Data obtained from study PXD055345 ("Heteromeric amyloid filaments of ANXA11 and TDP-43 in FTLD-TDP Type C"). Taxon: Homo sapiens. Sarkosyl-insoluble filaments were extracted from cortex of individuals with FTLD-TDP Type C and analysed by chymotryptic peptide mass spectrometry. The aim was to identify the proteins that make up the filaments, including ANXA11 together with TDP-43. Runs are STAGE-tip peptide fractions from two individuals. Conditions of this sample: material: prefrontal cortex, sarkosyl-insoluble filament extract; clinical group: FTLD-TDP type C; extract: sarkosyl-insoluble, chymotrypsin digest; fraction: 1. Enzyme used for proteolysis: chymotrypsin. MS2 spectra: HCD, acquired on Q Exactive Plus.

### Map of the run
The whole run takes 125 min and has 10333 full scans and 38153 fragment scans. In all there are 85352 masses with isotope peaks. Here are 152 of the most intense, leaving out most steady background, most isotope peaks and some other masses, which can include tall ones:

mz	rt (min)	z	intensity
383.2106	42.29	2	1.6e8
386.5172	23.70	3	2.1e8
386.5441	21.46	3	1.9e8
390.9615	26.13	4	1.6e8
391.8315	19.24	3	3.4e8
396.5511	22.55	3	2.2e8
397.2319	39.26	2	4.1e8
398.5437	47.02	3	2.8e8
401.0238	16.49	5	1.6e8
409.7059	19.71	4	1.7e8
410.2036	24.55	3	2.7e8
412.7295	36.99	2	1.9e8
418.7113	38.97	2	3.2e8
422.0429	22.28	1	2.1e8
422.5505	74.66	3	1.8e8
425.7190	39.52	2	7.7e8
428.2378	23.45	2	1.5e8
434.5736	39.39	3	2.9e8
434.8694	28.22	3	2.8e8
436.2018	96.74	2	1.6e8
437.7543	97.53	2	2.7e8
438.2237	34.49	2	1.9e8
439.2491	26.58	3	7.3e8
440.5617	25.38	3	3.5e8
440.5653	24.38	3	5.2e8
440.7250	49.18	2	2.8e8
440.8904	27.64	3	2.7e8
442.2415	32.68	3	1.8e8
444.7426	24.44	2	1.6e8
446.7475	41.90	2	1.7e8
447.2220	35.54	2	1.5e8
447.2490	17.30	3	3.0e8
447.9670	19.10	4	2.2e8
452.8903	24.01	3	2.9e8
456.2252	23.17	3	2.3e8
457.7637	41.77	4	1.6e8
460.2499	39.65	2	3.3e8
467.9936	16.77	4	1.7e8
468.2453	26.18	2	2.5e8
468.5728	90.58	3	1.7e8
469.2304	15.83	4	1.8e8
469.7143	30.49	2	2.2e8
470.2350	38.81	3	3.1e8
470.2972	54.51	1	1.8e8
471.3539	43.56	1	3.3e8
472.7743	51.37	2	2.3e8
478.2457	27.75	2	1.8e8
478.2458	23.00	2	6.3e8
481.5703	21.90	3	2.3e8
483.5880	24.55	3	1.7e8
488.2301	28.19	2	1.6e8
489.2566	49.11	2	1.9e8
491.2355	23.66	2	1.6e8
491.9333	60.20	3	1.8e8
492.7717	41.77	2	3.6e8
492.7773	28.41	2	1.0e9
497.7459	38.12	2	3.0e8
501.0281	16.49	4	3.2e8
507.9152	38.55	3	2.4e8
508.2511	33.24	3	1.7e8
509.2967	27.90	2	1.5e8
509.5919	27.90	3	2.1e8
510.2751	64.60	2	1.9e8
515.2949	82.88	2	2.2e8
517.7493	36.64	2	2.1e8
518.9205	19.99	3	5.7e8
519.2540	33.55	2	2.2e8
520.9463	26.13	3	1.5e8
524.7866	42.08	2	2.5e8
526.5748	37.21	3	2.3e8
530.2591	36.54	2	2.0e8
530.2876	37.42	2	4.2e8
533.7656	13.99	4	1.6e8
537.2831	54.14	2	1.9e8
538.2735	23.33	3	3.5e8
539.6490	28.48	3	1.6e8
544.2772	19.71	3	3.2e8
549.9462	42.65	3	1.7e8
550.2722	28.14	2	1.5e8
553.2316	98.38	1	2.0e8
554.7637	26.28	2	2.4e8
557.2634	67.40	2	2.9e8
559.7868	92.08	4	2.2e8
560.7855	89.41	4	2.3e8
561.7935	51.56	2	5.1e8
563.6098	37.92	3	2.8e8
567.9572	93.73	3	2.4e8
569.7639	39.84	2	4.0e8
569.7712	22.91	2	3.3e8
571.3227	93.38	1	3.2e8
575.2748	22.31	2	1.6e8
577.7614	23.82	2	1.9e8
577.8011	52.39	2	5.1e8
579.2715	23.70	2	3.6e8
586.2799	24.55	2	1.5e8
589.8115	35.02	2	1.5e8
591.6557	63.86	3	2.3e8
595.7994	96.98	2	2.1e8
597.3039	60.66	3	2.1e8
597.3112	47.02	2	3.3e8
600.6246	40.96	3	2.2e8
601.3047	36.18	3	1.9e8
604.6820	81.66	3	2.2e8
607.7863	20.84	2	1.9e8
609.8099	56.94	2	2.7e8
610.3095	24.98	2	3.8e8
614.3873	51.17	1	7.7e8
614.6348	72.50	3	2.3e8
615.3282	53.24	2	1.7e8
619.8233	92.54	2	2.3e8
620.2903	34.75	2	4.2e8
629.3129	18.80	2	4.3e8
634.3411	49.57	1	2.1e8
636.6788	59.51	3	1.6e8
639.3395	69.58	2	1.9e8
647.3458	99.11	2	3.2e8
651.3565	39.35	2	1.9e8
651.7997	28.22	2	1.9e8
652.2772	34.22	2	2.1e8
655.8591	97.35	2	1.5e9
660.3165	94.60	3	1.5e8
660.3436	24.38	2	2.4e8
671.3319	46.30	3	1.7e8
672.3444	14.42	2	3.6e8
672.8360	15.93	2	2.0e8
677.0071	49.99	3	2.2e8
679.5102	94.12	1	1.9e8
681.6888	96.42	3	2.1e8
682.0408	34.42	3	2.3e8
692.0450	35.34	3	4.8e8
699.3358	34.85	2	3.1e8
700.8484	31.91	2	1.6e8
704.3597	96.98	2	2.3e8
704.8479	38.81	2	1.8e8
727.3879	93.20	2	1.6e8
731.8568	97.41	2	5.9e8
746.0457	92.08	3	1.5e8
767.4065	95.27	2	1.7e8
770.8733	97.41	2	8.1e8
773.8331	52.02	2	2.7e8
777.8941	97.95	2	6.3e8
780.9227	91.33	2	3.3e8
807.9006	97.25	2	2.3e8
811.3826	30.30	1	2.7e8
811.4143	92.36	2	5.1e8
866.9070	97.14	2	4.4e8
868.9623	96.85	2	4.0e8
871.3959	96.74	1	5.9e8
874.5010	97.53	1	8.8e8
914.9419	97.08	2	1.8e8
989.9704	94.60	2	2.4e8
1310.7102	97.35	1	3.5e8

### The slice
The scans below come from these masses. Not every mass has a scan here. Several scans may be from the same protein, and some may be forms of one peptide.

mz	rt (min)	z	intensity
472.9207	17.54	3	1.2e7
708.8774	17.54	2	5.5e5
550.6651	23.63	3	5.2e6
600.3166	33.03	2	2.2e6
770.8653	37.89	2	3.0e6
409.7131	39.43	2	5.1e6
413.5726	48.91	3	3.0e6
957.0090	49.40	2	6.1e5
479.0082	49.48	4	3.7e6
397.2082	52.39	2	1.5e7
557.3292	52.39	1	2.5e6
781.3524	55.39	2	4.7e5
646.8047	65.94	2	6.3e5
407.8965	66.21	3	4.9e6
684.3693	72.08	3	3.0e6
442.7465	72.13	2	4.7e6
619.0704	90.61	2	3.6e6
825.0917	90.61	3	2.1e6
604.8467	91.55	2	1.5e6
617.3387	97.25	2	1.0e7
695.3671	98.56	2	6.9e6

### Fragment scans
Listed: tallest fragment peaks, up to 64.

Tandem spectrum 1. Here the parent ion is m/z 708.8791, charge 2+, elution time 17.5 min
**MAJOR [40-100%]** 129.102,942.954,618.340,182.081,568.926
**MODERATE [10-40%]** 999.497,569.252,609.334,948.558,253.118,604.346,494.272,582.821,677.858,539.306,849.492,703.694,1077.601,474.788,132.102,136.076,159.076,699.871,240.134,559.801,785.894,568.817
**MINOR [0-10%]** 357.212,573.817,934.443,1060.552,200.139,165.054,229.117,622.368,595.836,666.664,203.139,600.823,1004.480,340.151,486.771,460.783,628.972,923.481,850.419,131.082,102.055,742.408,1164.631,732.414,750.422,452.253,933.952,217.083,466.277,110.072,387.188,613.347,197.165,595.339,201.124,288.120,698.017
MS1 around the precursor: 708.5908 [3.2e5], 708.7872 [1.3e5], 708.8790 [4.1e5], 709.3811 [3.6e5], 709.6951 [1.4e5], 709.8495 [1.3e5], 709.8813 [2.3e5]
Candidates:
* KEVHKQVVESAY (0.99)
From: L-lactate dehydrogenase A chain (LDHA, P00338)
Peak labels: b11++ = 618.34, y1 = 182.08, b11-H2O++ = 609.33, b8 = 948.56, y2 = 253.12, b4 = 494.27, b10++ = 582.82, b9++ = 539.31, b7 = 849.49, b9 = 1077.60, b8++ = 474.79, imm. Y = 136.08, int(SA) = 159.08, p-H2O++ = 699.87, b2-H2O = 240.13, b3 = 357.21, b10-H2O++ = 573.82, y9 = 1060.55, int(EV) = 229.12, b5 = 622.37, y3 = 340.15, y8 = 923.48, int(SA-CO) = 131.08, imm. E = 102.06, b10 = 1164.63, b6-H2O = 732.41, b6 = 750.42, int(ES) = 217.08, b8-NH3++ = 466.28, imm. H = 110.07, int(VESA) = 387.19, int(EV-CO) = 201.12, int(ESA) = 288.12

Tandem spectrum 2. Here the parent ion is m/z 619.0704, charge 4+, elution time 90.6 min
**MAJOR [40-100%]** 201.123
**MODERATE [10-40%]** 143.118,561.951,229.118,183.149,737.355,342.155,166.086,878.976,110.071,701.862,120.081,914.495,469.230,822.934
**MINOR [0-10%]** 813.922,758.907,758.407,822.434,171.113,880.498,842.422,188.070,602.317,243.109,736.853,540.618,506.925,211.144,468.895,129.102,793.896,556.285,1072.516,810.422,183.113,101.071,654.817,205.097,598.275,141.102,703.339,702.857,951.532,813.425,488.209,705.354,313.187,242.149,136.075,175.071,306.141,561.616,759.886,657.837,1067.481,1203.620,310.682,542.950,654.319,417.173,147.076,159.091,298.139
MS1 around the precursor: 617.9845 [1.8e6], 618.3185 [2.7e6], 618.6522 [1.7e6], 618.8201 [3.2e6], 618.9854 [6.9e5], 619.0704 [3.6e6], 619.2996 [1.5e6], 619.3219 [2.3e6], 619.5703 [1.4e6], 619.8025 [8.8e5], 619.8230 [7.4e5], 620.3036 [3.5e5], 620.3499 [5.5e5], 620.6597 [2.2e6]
Candidates:
* DLSSNQAIQIAQHDAPVKTIHW selected as M+1 (0.95)
From: mRNA export factor RAE1 (RAE1, P78406)
Peak labels: a2 = 201.12, b2 = 229.12, y2 = 342.16, y15++ = 878.98, imm. H = 110.07, y12++ = 701.86, y16++ = 914.50, y14++ isotope = 822.93, y14-NH3++ = 813.92, y13++ isotope = 758.91, y13++ = 758.41, y14++ = 822.43, y7 = 880.50, y10++ = 602.32, int(NQ) = 243.11, y4 = 556.29, imm. Q = 101.07, y1 = 205.10, y8 = 951.53, y14-H2O++ = 813.43, int(QAI) = 313.19, int(IQ) = 242.15, int(SS) = 175.07, y11-NH3++ = 657.84, y10 = 1203.62, int(SSNQ) = 417.17, int(SS-CO) = 147.08, imm. W = 159.09, b3-H2O = 298.14

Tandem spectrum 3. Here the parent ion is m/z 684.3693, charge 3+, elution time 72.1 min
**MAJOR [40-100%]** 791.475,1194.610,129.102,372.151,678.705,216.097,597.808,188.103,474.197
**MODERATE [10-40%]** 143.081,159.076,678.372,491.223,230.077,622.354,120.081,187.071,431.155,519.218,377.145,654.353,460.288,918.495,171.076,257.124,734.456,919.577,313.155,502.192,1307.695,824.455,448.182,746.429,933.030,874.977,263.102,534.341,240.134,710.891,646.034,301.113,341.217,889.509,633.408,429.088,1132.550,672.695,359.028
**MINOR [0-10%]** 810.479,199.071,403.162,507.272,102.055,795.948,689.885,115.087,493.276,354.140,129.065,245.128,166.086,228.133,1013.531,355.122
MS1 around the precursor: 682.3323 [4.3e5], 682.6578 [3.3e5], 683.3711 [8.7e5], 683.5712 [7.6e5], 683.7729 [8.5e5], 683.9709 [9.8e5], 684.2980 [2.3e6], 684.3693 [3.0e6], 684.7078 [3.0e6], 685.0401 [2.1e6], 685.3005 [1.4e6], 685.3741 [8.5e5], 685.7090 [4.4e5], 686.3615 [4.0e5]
Candidates:
* DASGTKLATASEKGTVIRVF (0.90)
From: WD repeat domain phosphoinositide-interacting protein 2 (WIPI2, Q9Y4P8)
Peak labels: y7 = 791.48, p-NH3+++ = 678.71, int(ASG) = 216.10, a2 = 159.08, p-H2O+++ = 678.37, y18+++ = 622.35, imm. F = 120.08, b2 = 187.07, y8++ = 460.29, y6 = 734.46, y8 = 919.58, y14++ = 746.43, y18++ = 933.03, y4 = 534.34, y19+++ = 646.03, y17++ = 889.51, y5 = 633.41, b12 = 1132.55, y15++ = 810.48, imm. E = 102.06, y13++ = 689.89, y1 = 166.09

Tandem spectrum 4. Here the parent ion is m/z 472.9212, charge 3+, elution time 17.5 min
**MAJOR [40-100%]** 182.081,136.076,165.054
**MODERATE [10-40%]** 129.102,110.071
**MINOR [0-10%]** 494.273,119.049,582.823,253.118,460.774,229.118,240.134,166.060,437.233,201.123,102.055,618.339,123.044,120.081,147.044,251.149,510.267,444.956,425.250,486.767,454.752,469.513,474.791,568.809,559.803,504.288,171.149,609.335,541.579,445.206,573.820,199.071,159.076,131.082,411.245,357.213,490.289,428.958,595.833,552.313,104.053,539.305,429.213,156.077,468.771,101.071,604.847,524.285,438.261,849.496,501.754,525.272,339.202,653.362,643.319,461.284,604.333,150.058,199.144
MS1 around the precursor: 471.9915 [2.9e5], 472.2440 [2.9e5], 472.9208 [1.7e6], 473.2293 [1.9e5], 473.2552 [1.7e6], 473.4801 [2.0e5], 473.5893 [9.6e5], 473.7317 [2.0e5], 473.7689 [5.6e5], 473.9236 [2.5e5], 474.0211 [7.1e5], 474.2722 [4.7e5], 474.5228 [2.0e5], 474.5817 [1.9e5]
Same neutral mass as scan 1, in a different charge state and at about the same time. The peaks in common include that scan's b4, b7, b8++, b9++, b10++, b11++, y1 and y2.
Candidates:
* KEVHKQVVESAY (0.99)
From: L-lactate dehydrogenase A chain (LDHA, P00338)
Peak labels: y1 = 182.08, imm. Y = 136.08, imm. H = 110.07, b4 = 494.27, b10++ = 582.82, y2 = 253.12, int(EV) = 229.12, b2-H2O = 240.13, int(EV-CO) = 201.12, imm. E = 102.06, b11++ = 618.34, b7++ = 425.25, b8++ = 474.79, int(VV-CO) = 171.15, b11-H2O++ = 609.34, b10-H2O++ = 573.82, int(SA) = 159.08, int(SA-CO) = 131.08, b3 = 357.21, b9++ = 539.31, imm. Q = 101.07, b7 = 849.50, b3-H2O = 339.20, int(VV) = 199.14

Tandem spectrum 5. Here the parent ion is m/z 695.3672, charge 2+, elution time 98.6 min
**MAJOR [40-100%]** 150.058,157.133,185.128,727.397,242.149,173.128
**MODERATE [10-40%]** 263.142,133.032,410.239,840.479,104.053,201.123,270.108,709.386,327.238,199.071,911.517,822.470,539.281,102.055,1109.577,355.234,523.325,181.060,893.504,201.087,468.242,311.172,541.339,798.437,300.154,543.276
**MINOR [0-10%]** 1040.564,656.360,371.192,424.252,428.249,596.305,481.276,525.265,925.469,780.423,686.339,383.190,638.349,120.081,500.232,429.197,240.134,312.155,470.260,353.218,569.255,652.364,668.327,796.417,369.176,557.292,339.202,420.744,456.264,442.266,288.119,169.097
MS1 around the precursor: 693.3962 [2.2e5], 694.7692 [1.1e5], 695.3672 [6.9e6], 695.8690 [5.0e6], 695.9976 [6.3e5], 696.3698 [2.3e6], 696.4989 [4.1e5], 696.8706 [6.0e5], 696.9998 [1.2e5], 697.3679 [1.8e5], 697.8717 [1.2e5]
Candidates:
* AIGLSVADLAESIM (0.98)
From: L-lactate dehydrogenase A chain (LDHA, P00338)
Peak labels: y1 = 150.06, a2 = 157.13, b2 = 185.13, b8 = 727.40, b3 = 242.15, int(LS-CO) = 173.13, y2 = 263.14, b9 = 840.48, imm. M = 104.05, int(LS) = 201.12, int(AES-H2O) = 270.11, b8-H2O = 709.39, a4 = 327.24, b10 = 911.52, b9-H2O = 822.47, imm. E = 102.06, b12-H2O = 1109.58, b4 = 355.23, b6-H2O = 523.33, b10-H2O = 893.50, int(AE) = 201.09, b6 = 541.34, int(ADL) = 300.15, b11 = 1040.56, int(ADLA) = 371.19, b5-H2O = 424.25, int(DLAE) = 429.20, b5 = 442.27, int(AES) = 288.12

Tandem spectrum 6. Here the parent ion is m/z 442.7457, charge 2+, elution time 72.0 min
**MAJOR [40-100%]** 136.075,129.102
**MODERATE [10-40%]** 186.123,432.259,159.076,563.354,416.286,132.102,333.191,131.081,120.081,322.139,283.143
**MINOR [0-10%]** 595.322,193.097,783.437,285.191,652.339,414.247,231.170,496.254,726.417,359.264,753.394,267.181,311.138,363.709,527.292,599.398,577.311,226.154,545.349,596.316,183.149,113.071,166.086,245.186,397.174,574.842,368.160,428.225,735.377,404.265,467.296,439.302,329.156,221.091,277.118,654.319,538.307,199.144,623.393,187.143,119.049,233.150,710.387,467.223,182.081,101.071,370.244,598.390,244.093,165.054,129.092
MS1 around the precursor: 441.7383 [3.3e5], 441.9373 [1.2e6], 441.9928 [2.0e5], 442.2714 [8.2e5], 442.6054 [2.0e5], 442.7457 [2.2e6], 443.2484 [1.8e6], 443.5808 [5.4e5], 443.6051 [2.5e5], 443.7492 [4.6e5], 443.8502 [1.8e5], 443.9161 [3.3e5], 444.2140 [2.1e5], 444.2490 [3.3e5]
Candidates:
* TGYFGKVL (0.99)
From: WD repeat domain phosphoinositide-interacting protein 2 (WIPI2, Q9Y4P8)
Peak labels: imm. Y = 136.08, int(GK) = 186.12, int(FGKV) = 432.26, b2 = 159.08, y5 = 563.35, y4 = 416.29, y1 = 132.10, int(FGK) = 333.19, a2 = 131.08, imm. F = 120.08, b3 = 322.14, int(YF-CO) = 283.14, int(GY-CO) = 193.10, y7 = 783.44, int(GKV) = 285.19, y2 = 231.17, int(YFGK) = 496.25, y6 = 726.42, y3 = 359.26, b7 = 753.39, int(YF) = 311.14, y6++ = 363.71, int(GYF) = 368.16, b7-H2O = 735.38, int(GY) = 221.09, b6 = 654.32

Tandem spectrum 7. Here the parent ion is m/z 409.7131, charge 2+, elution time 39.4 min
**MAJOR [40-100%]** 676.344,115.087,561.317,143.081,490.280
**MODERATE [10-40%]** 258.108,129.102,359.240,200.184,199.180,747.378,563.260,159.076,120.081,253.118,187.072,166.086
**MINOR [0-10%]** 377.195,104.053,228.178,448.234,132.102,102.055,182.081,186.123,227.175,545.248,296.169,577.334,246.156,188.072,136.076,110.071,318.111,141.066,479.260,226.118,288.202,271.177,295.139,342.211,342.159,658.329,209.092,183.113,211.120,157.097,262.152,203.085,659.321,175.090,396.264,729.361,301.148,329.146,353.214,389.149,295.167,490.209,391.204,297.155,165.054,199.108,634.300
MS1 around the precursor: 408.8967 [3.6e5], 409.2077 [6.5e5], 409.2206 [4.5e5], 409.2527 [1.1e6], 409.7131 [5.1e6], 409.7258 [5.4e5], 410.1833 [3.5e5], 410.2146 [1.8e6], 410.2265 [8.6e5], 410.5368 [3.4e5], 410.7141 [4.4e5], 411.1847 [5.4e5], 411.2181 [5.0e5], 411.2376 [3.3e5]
Candidates:
* AADAMARL (0.99)
From: 2-hydroxyacyl-CoA lyase 2 (ILVBL, A1L0T0)
Peak labels: y6 = 676.34, a2 = 115.09, y5 = 561.32, b2 = 143.08, y4 = 490.28, b3 = 258.11, y3 = 359.24, y7 = 747.38, int(AD-CO) = 159.08, int(AD) = 187.07, imm. M = 104.05, y1 = 132.10, int(DAM) = 318.11, y2 = 288.20, y2-NH3 = 271.18, y3-NH3 = 342.21, y6-H2O = 658.33, int(AM) = 203.09, y6-NH3 = 659.32, int(AM-CO) = 175.09, a4 = 301.15, b4 = 329.15, int(ADAM) = 389.15

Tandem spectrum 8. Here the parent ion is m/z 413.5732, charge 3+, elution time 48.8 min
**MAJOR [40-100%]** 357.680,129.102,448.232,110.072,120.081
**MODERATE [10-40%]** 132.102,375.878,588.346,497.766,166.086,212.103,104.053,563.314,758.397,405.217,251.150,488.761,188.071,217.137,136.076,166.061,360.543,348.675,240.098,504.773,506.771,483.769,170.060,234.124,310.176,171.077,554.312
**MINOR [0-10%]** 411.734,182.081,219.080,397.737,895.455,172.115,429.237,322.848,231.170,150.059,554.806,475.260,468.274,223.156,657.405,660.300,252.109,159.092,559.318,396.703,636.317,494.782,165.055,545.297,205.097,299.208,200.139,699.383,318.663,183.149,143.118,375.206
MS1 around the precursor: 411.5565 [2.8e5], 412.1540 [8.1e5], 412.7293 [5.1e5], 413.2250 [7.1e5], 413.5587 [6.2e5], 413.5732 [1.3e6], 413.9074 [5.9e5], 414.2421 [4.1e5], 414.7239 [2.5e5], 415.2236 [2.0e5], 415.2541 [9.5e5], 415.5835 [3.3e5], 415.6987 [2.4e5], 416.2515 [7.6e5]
Candidates:
* IHNIRDMKVL (0.99)
From: WD repeat domain phosphoinositide-interacting protein 2 (WIPI2, Q9Y4P8)
Peak labels: imm. H = 110.07, y1 = 132.10, y9+++ = 375.88, imm. M = 104.05, y9++ = 563.31, b2 = 251.15, b8++ = 504.77, b9++ = 554.31, y2 = 231.17, y9-NH3++ = 554.81, a2 = 223.16, y8++ = 494.78, b9-H2O++ = 545.30, b6++ = 375.21

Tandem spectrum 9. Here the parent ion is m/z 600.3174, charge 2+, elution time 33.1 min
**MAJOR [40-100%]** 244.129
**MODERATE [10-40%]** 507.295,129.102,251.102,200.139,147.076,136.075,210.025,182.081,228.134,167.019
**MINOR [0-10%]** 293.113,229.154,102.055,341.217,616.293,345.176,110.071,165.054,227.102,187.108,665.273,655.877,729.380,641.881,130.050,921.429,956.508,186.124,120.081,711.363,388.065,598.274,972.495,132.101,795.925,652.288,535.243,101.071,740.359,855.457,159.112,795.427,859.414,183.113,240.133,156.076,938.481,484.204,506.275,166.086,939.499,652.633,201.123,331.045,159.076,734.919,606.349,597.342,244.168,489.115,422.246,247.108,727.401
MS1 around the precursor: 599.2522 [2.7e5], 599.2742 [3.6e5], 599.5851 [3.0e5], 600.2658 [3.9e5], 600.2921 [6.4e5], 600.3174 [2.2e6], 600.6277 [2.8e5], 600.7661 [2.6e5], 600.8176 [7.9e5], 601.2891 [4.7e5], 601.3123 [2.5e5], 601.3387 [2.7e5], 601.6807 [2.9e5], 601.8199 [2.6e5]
Candidates:
* NLLKEEQTPQ (0.99)
From: L-lactate dehydrogenase A chain (LDHA, P00338)
Peak labels: y2 = 244.13, a2 = 200.14, y1 = 147.08, b2 = 228.13, imm. E = 102.06, b3 = 341.22, y3 = 345.18, y2-NH3 = 227.10, y1-NH3 = 130.05, b8 = 956.51, y8 = 972.50, imm. Q = 101.07, b7 = 855.46, y7 = 859.41, b6 = 727.40

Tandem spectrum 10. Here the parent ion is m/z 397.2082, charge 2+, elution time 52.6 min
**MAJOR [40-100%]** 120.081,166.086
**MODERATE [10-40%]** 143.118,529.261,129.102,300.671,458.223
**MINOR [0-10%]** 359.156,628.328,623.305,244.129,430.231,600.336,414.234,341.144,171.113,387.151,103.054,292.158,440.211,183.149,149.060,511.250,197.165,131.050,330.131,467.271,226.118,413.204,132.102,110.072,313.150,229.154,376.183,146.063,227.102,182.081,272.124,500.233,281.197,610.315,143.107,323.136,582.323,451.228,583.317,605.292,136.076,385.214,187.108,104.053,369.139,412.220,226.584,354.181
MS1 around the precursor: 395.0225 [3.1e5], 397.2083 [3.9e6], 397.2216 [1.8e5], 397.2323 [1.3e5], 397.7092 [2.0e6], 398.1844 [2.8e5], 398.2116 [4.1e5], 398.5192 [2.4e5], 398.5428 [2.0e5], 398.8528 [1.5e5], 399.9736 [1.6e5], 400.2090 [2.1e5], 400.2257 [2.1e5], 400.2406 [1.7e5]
Candidates:
* GIKDDVF (0.60)
* another sequence or form (0.40)
From: L-lactate dehydrogenase A chain (LDHA, P00338), if the peptide is right
Peak labels: imm. F = 120.08, y1 = 166.09, a2 = 143.12, b5 = 529.26, int(KDDV) = 458.22, int(KDD) = 359.16, b6 = 628.33, y5 = 623.31, int(KD) = 244.13, a6 = 600.34, b4 = 414.23, b2 = 171.11, b5-H2O = 511.25, int(DDV) = 330.13, b3-H2O = 281.20, b6-H2O = 610.32, y5-H2O = 605.29

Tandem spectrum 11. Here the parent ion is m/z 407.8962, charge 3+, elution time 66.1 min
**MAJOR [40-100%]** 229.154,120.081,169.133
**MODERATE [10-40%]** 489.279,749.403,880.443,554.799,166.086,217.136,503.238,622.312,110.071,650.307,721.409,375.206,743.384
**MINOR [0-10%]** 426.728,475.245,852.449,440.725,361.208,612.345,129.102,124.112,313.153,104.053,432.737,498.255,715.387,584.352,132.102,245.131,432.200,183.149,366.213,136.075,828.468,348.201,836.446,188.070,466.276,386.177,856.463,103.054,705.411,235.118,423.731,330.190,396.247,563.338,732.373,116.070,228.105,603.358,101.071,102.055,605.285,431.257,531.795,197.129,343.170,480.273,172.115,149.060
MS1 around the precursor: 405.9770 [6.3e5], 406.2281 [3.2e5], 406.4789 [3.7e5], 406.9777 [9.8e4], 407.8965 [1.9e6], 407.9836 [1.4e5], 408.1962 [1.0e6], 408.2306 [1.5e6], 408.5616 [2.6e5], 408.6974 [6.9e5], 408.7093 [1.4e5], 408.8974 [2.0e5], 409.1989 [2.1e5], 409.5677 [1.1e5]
Candidates:
* LMGERLGVHPL (0.99)
From: L-lactate dehydrogenase A chain (LDHA, P00338)
Peak labels: y2 = 229.15, y9++ = 489.28, y10++ = 554.80, a2 = 217.14, imm. H = 110.07, imm. M = 104.05, y1 = 132.10, b2 = 245.13, y3 = 366.21, y3-H2O = 348.20, b8 = 856.46, y7++ = 396.25, imm. E = 102.06, int(GER) = 343.17, y9-H2O++ = 480.27

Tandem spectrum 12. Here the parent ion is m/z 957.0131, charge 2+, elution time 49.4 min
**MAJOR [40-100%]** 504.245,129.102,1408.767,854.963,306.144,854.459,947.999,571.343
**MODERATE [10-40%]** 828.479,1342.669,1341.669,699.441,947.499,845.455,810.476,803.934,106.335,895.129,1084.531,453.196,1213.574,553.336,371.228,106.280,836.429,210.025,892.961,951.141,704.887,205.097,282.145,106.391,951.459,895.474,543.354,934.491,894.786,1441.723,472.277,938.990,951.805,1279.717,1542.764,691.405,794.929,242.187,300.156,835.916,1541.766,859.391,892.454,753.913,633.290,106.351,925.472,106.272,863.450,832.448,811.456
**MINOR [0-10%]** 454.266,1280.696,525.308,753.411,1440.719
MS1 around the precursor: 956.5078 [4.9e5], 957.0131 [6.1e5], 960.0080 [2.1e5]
Candidates:
* KLETVKEKPPEEPTTW selected as M+1 (0.90)
From: WD repeat domain phosphoinositide-interacting protein 2 (WIPI2, Q9Y4P8)
Peak labels: y4 = 504.25, b12 = 1408.77, b15++ isotope = 854.96, y2 = 306.14, b15++ = 854.46, p-NH3++ = 948.00, b5 = 571.34, b7 = 828.48, y11 isotope = 1342.67, y11 = 1341.67, b6 = 699.44, p-H2O++ = 947.50, b15-H2O++ = 845.46, b7-H2O = 810.48, b14++ = 803.93, y9 = 1084.53, int(PPEE) = 453.20, y10 = 1213.57, b5-H2O = 553.34, b3 = 371.23, y15++ isotope = 892.96, b12++ = 704.89, y1 = 205.10, int(PTT-H2O) = 282.15, y12 isotope = 1441.72, b4 = 472.28, b11 = 1279.72, y13 isotope = 1542.76, b14-H2O++ = 794.93, b2 = 242.19, int(PTT) = 300.16, y14++ = 835.92, y13 = 1541.77, y7 = 859.39, y15++ = 892.45, b13++ isotope = 753.91, y5 = 633.29, b7-NH3 = 811.46, b4-H2O = 454.27, b13++ = 753.41, y12 = 1440.72

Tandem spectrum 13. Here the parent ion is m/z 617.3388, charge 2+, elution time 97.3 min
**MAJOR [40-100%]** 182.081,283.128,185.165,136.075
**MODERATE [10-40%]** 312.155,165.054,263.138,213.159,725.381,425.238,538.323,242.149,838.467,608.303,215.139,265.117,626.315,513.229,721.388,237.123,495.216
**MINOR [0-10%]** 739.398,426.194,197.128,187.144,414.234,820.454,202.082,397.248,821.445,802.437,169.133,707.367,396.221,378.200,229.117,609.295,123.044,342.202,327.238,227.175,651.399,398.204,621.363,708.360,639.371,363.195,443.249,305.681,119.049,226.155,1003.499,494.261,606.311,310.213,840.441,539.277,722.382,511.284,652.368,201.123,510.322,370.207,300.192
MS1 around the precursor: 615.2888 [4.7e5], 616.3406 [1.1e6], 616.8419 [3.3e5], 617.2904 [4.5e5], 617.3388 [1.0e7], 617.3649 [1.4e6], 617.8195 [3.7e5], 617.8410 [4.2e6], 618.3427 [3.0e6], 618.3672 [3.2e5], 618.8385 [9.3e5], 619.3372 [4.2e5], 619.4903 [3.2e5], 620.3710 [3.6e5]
Candidates:
* IVSNPVDILTY (0.98)
From: L-lactate dehydrogenase A chain (LDHA, P00338) (or a close relative)
Peak labels: y1 = 182.08, y2 = 283.13, a2 = 185.17, imm. Y = 136.08, int(PVD) = 312.16, b2 = 213.16, b7 = 725.38, int(PVDI) = 425.24, int(PVDIL) = 538.32, b8 = 838.47, int(LT) = 215.14, y2-H2O = 265.12, int(PV) = 197.13, int(LT-CO) = 187.14, b4 = 414.23, int(SN) = 202.08, b8-NH3 = 821.45, y7-H2O = 802.44, int(PV-CO) = 169.13, b7-H2O = 707.37, b4-H2O = 396.22, y3-H2O = 378.20, int(DI) = 229.12, int(DIL) = 342.20, int(IL) = 227.18, int(VSNP) = 398.20, b7-NH3 = 708.36, int(PVDILT) = 639.37, int(DILT) = 443.25, y9-H2O = 1003.50, b5-NH3 = 494.26, y5-H2O = 606.31, b5 = 511.28, int(DI-CO) = 201.12, b3 = 300.19

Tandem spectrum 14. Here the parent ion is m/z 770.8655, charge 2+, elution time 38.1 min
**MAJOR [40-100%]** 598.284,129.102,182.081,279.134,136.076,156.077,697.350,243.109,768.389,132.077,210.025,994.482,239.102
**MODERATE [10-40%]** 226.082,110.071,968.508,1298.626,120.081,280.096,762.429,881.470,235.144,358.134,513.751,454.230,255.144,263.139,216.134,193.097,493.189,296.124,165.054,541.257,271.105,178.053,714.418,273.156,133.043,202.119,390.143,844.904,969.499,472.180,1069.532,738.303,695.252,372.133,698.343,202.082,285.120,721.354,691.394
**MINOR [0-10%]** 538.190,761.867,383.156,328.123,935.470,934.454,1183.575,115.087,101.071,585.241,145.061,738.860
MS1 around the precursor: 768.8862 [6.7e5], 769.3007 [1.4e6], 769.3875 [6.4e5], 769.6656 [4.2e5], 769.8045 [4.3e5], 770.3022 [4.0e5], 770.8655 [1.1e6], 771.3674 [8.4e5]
Candidates:
* NQDNTSLAVGSKSGY (0.99)
From: a variant or close relative of WD repeat domain phosphoinositide-interacting protein 2 (WIPI2, Q9Y4P8)
Peak labels: y6 = 598.28, y1 = 182.08, imm. Y = 136.08, y7 = 697.35, b2 = 243.11, y8 = 768.39, y2 = 239.10, b2-NH3 = 226.08, y10 = 968.51, y13 = 1298.63, y9 = 881.47, b3 = 358.13, y4 = 454.23, int(GSK-H2O) = 255.14, int(SK) = 216.13, y5 = 541.26, int(GSK) = 273.16, b4 = 472.18, p-H2O++ = 761.87, imm. Q = 101.07, int(GS) = 145.06

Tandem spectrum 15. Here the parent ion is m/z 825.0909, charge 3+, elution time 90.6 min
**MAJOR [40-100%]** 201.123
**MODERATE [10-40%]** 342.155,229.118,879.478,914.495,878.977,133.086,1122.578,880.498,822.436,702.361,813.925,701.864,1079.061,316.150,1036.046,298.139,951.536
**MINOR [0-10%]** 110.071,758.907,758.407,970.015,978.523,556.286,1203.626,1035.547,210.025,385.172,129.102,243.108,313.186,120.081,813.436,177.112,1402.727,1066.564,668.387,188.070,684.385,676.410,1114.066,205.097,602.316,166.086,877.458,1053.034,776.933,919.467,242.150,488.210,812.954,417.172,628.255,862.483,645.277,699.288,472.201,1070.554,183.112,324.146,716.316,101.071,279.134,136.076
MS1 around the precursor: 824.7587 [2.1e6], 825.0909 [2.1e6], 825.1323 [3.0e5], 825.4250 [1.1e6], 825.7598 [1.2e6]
Candidates:
* DLSSNQAIQIAQHDAPVKTIHW selected as M+1 (0.99)
From: mRNA export factor RAE1 (RAE1, P78406)
Peak labels: a2 = 201.12, y2 = 342.16, b2 = 229.12, y15++ isotope = 879.48, y16++ = 914.50, y15++ = 878.98, y20++ = 1122.58, y7 = 880.50, y14++ = 822.44, y12++ isotope = 702.36, y14-NH3++ = 813.93, y12++ = 701.86, y19++ = 1079.06, b3 = 316.15, y18++ isotope = 1036.05, b3-H2O = 298.14, y8 = 951.54, imm. H = 110.07, y13++ isotope = 758.91, y13++ = 758.41, y17-NH3++ = 970.02, y17++ = 978.52, y4 = 556.29, y10 = 1203.63, y18++ = 1035.55, b4-H2O = 385.17, int(NQ) = 243.11, int(QAI) = 313.19, y14-H2O++ = 813.44, y12 = 1402.73, y9 = 1066.56, y5 = 684.39, int(PVKTIH) = 676.41, y20-NH3++ = 1114.07, y1 = 205.10, y10++ = 602.32, int(IQ) = 242.15, int(SSNQ) = 417.17, b6-NH3 = 628.26, b6 = 645.28, b7-NH3 = 699.29, b10 = 1070.55, y2-H2O = 324.15, b7 = 716.32, imm. Q = 101.07

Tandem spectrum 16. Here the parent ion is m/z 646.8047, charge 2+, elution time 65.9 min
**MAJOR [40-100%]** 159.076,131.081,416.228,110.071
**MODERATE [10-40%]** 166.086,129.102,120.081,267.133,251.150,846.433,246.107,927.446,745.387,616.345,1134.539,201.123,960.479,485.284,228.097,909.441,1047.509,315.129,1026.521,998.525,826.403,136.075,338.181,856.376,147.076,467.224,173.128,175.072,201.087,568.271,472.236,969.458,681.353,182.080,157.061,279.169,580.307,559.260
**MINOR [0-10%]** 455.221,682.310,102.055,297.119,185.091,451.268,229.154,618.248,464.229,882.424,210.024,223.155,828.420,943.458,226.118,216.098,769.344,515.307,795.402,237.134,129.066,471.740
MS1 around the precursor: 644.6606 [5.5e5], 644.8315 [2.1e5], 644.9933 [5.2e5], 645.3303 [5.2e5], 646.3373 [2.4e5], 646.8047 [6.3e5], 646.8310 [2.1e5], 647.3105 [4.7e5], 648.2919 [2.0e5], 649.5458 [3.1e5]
Candidates:
* SASSNTETVHIF (0.90)
From: WD repeat domain phosphoinositide-interacting protein 2 (WIPI2, Q9Y4P8)
Peak labels: b2 = 159.08, a2 = 131.08, y3 = 416.23, imm. H = 110.07, y1 = 166.09, imm. F = 120.08, int(HI) = 251.15, y7 = 846.43, b3 = 246.11, y6 = 745.39, y5 = 616.35, y10 = 1134.54, int(TV) = 201.12, y8 = 960.48, b3-H2O = 228.10, y9 = 1047.51, b4-H2O = 315.13, int(TVH) = 338.18, int(SS-CO) = 147.08, int(ETVH) = 467.22, int(TV-CO) = 173.13, int(SS) = 175.07, int(SS-H2O) = 157.06, y2 = 279.17, y10-NH3++ = 559.26, imm. E = 102.06, int(TVHI) = 451.27, int(HI-CO) = 223.16, y7-H2O = 828.42, y8-NH3 = 943.46, int(NT) = 216.10, int(VH) = 237.13, y8-H2O++ = 471.74
Further peaks fit a co-eluting peptide: QRSIPEDTVTF [z=2] - y2 = 267.13, b4 = 485.28, b7 = 826.40, b8 = 927.45, b9 = 1026.52

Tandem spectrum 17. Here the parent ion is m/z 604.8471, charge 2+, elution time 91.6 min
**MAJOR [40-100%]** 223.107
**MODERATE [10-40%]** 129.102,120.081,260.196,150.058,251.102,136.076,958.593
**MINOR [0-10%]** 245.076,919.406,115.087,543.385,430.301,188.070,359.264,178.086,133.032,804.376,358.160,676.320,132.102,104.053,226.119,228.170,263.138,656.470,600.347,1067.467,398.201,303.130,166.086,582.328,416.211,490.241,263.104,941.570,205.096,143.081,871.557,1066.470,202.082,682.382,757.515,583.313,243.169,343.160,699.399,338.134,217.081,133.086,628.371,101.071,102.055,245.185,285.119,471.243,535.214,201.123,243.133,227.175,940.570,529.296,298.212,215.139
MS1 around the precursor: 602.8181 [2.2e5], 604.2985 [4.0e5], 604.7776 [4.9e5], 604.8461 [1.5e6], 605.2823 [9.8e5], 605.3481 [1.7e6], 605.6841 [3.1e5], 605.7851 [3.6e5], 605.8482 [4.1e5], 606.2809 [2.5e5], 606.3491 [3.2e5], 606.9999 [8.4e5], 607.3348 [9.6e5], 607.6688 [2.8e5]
Candidates:
* SYSNTILAVKL (0.99)
From: WD repeat domain phosphoinositide-interacting protein 2 (WIPI2, Q9Y4P8)
Peak labels: a2 = 223.11, y2 = 260.20, b2 = 251.10, imm. Y = 136.08, y9 = 958.59, y5 = 543.39, y4 = 430.30, y3 = 359.26, y1 = 132.10, int(VK) = 228.17, y6 = 656.47, int(SNT) = 303.13, int(SNTI) = 416.21, y9-NH3 = 941.57, y8 = 871.56, int(SN) = 202.08, y7 = 757.52, y2-NH3 = 243.17, b3 = 338.13, int(SNT-H2O) = 285.12, b5-H2O = 535.21, int(IL) = 227.18, int(ILA) = 298.21, int(TI) = 215.14
Further peaks fit a co-eluting peptide: AAFDQWREW [z=2] - b2 = 143.08, y1 = 205.10, y3 = 490.24, y4 = 676.32, y5 = 804.38, y6 = 919.41, y7 = 1066.47

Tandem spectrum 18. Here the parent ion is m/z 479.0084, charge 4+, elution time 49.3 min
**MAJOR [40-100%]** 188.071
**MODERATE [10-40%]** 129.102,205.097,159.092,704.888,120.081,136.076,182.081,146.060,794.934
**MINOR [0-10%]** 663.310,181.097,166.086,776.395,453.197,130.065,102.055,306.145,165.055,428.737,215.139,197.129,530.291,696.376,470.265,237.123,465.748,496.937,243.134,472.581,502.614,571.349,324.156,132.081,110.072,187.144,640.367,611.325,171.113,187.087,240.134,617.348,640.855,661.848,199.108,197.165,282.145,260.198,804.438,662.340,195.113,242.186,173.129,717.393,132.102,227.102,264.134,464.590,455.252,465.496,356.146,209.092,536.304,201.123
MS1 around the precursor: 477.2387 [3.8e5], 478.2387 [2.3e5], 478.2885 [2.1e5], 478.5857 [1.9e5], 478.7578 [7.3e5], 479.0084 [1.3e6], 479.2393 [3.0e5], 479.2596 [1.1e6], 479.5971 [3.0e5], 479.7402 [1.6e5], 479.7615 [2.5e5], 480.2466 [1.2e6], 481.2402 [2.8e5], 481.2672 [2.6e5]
Candidates:
* KLETVKEKPPEEPTTW selected as M+1 (0.90)
From: WD repeat domain phosphoinositide-interacting protein 2 (WIPI2, Q9Y4P8)
Peak labels: y1 = 205.10, imm. W = 159.09, b12++ = 704.89, b14-H2O++ = 794.93, int(PPEE) = 453.20, imm. E = 102.06, y2 = 306.15, b12-NH3++ = 696.38, b12+++ = 470.27, b13+++ = 502.61, b5 = 571.35, int(PPE) = 324.16, b11++ = 640.37, y1-H2O = 187.09, y11-H2O++ = 662.34, b2 = 242.19, b4-NH3 = 455.25, int(PEE) = 356.15

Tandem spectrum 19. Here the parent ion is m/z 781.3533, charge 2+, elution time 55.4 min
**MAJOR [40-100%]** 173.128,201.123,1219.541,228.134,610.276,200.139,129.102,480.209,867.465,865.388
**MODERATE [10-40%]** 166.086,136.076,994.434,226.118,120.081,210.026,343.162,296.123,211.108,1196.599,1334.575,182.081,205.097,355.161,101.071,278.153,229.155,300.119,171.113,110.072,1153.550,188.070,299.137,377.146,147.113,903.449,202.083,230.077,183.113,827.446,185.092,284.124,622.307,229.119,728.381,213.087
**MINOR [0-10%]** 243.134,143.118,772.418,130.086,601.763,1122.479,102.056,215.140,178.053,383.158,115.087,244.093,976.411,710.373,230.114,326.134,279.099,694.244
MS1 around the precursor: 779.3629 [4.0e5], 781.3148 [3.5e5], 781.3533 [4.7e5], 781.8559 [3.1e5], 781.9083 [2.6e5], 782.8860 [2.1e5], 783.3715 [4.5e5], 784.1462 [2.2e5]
Candidates:
* NLDPQEGGEC[+57.0215]ALMK (0.99)
From: WD repeat domain phosphoinositide-interacting protein 2 (WIPI2, Q9Y4P8)
Peak labels: y11 = 1219.54, b2 = 228.13, y11++ = 610.28, a2 = 200.14, y1-H2O = 129.10, y8 = 865.39, y9 = 994.43, b3 = 343.16, b2-NH3 = 211.11, y12 = 1334.58, int(PQE) = 355.16, imm. Q = 101.07, y2 = 278.15, y1 = 147.11, y5 = 622.31, y1-NH3 = 130.09, y11-NH3++ = 601.76, imm. E = 102.06, int(EGG) = 244.09, b3-NH3 = 326.13

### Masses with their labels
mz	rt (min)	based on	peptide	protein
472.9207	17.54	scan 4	KEVHKQVVESAY	LDHA
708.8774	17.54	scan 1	KEVHKQVVESAY	LDHA
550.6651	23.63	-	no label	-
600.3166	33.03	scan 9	NLLKEEQTPQ	LDHA
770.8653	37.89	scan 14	NQDNTSLAVGSKSGY	a variant or close relative of WIPI2
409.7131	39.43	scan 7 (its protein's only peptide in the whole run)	AADAMARL	ILVBL (rests on one peptide)
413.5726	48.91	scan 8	IHNIRDMKVL	WIPI2
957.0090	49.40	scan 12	KLETVKEKPPEEPTTW selected as M+1	WIPI2
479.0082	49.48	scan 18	KLETVKEKPPEEPTTW selected as M+1	WIPI2
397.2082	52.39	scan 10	GIKDDVF (uncertain)	LDHA, if the peptide is right
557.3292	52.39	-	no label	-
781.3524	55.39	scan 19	NLDPQEGGEC[+57.0215]ALMK	WIPI2
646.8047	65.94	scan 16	SASSNTETVHIF	WIPI2
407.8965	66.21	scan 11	LMGERLGVHPL	LDHA
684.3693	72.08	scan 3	DASGTKLATASEKGTVIRVF	WIPI2
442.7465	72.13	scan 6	TGYFGKVL	WIPI2
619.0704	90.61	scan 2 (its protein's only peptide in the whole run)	DLSSNQAIQIAQHDAPVKTIHW selected as M+1	RAE1 (rests on one peptide)
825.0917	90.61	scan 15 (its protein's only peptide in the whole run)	DLSSNQAIQIAQHDAPVKTIHW selected as M+1	RAE1 (rests on one peptide)
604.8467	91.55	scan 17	SYSNTILAVKL	WIPI2
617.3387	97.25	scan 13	IVSNPVDILTY	LDHA (or a close relative)
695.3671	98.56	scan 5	AIGLSVADLAESIM	LDHA

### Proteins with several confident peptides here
- Scans 1, 4, 5, 9, 11 and 13: 5 peptides of L-lactate dehydrogenase A chain (LDHA, P00338). These scans cover residues 11-20, 135-145, 173-183, 228-239 and 251-264 of its 332 residues. 1 of the peptides could also come from a close relative. Scan 10 may belong here too.
- Scans 3, 6, 8, 12, 14, 16, 17, 18 and 19: 8 peptides of WD repeat domain phosphoinositide-interacting protein 2 (WIPI2, Q9Y4P8) or of its close relatives.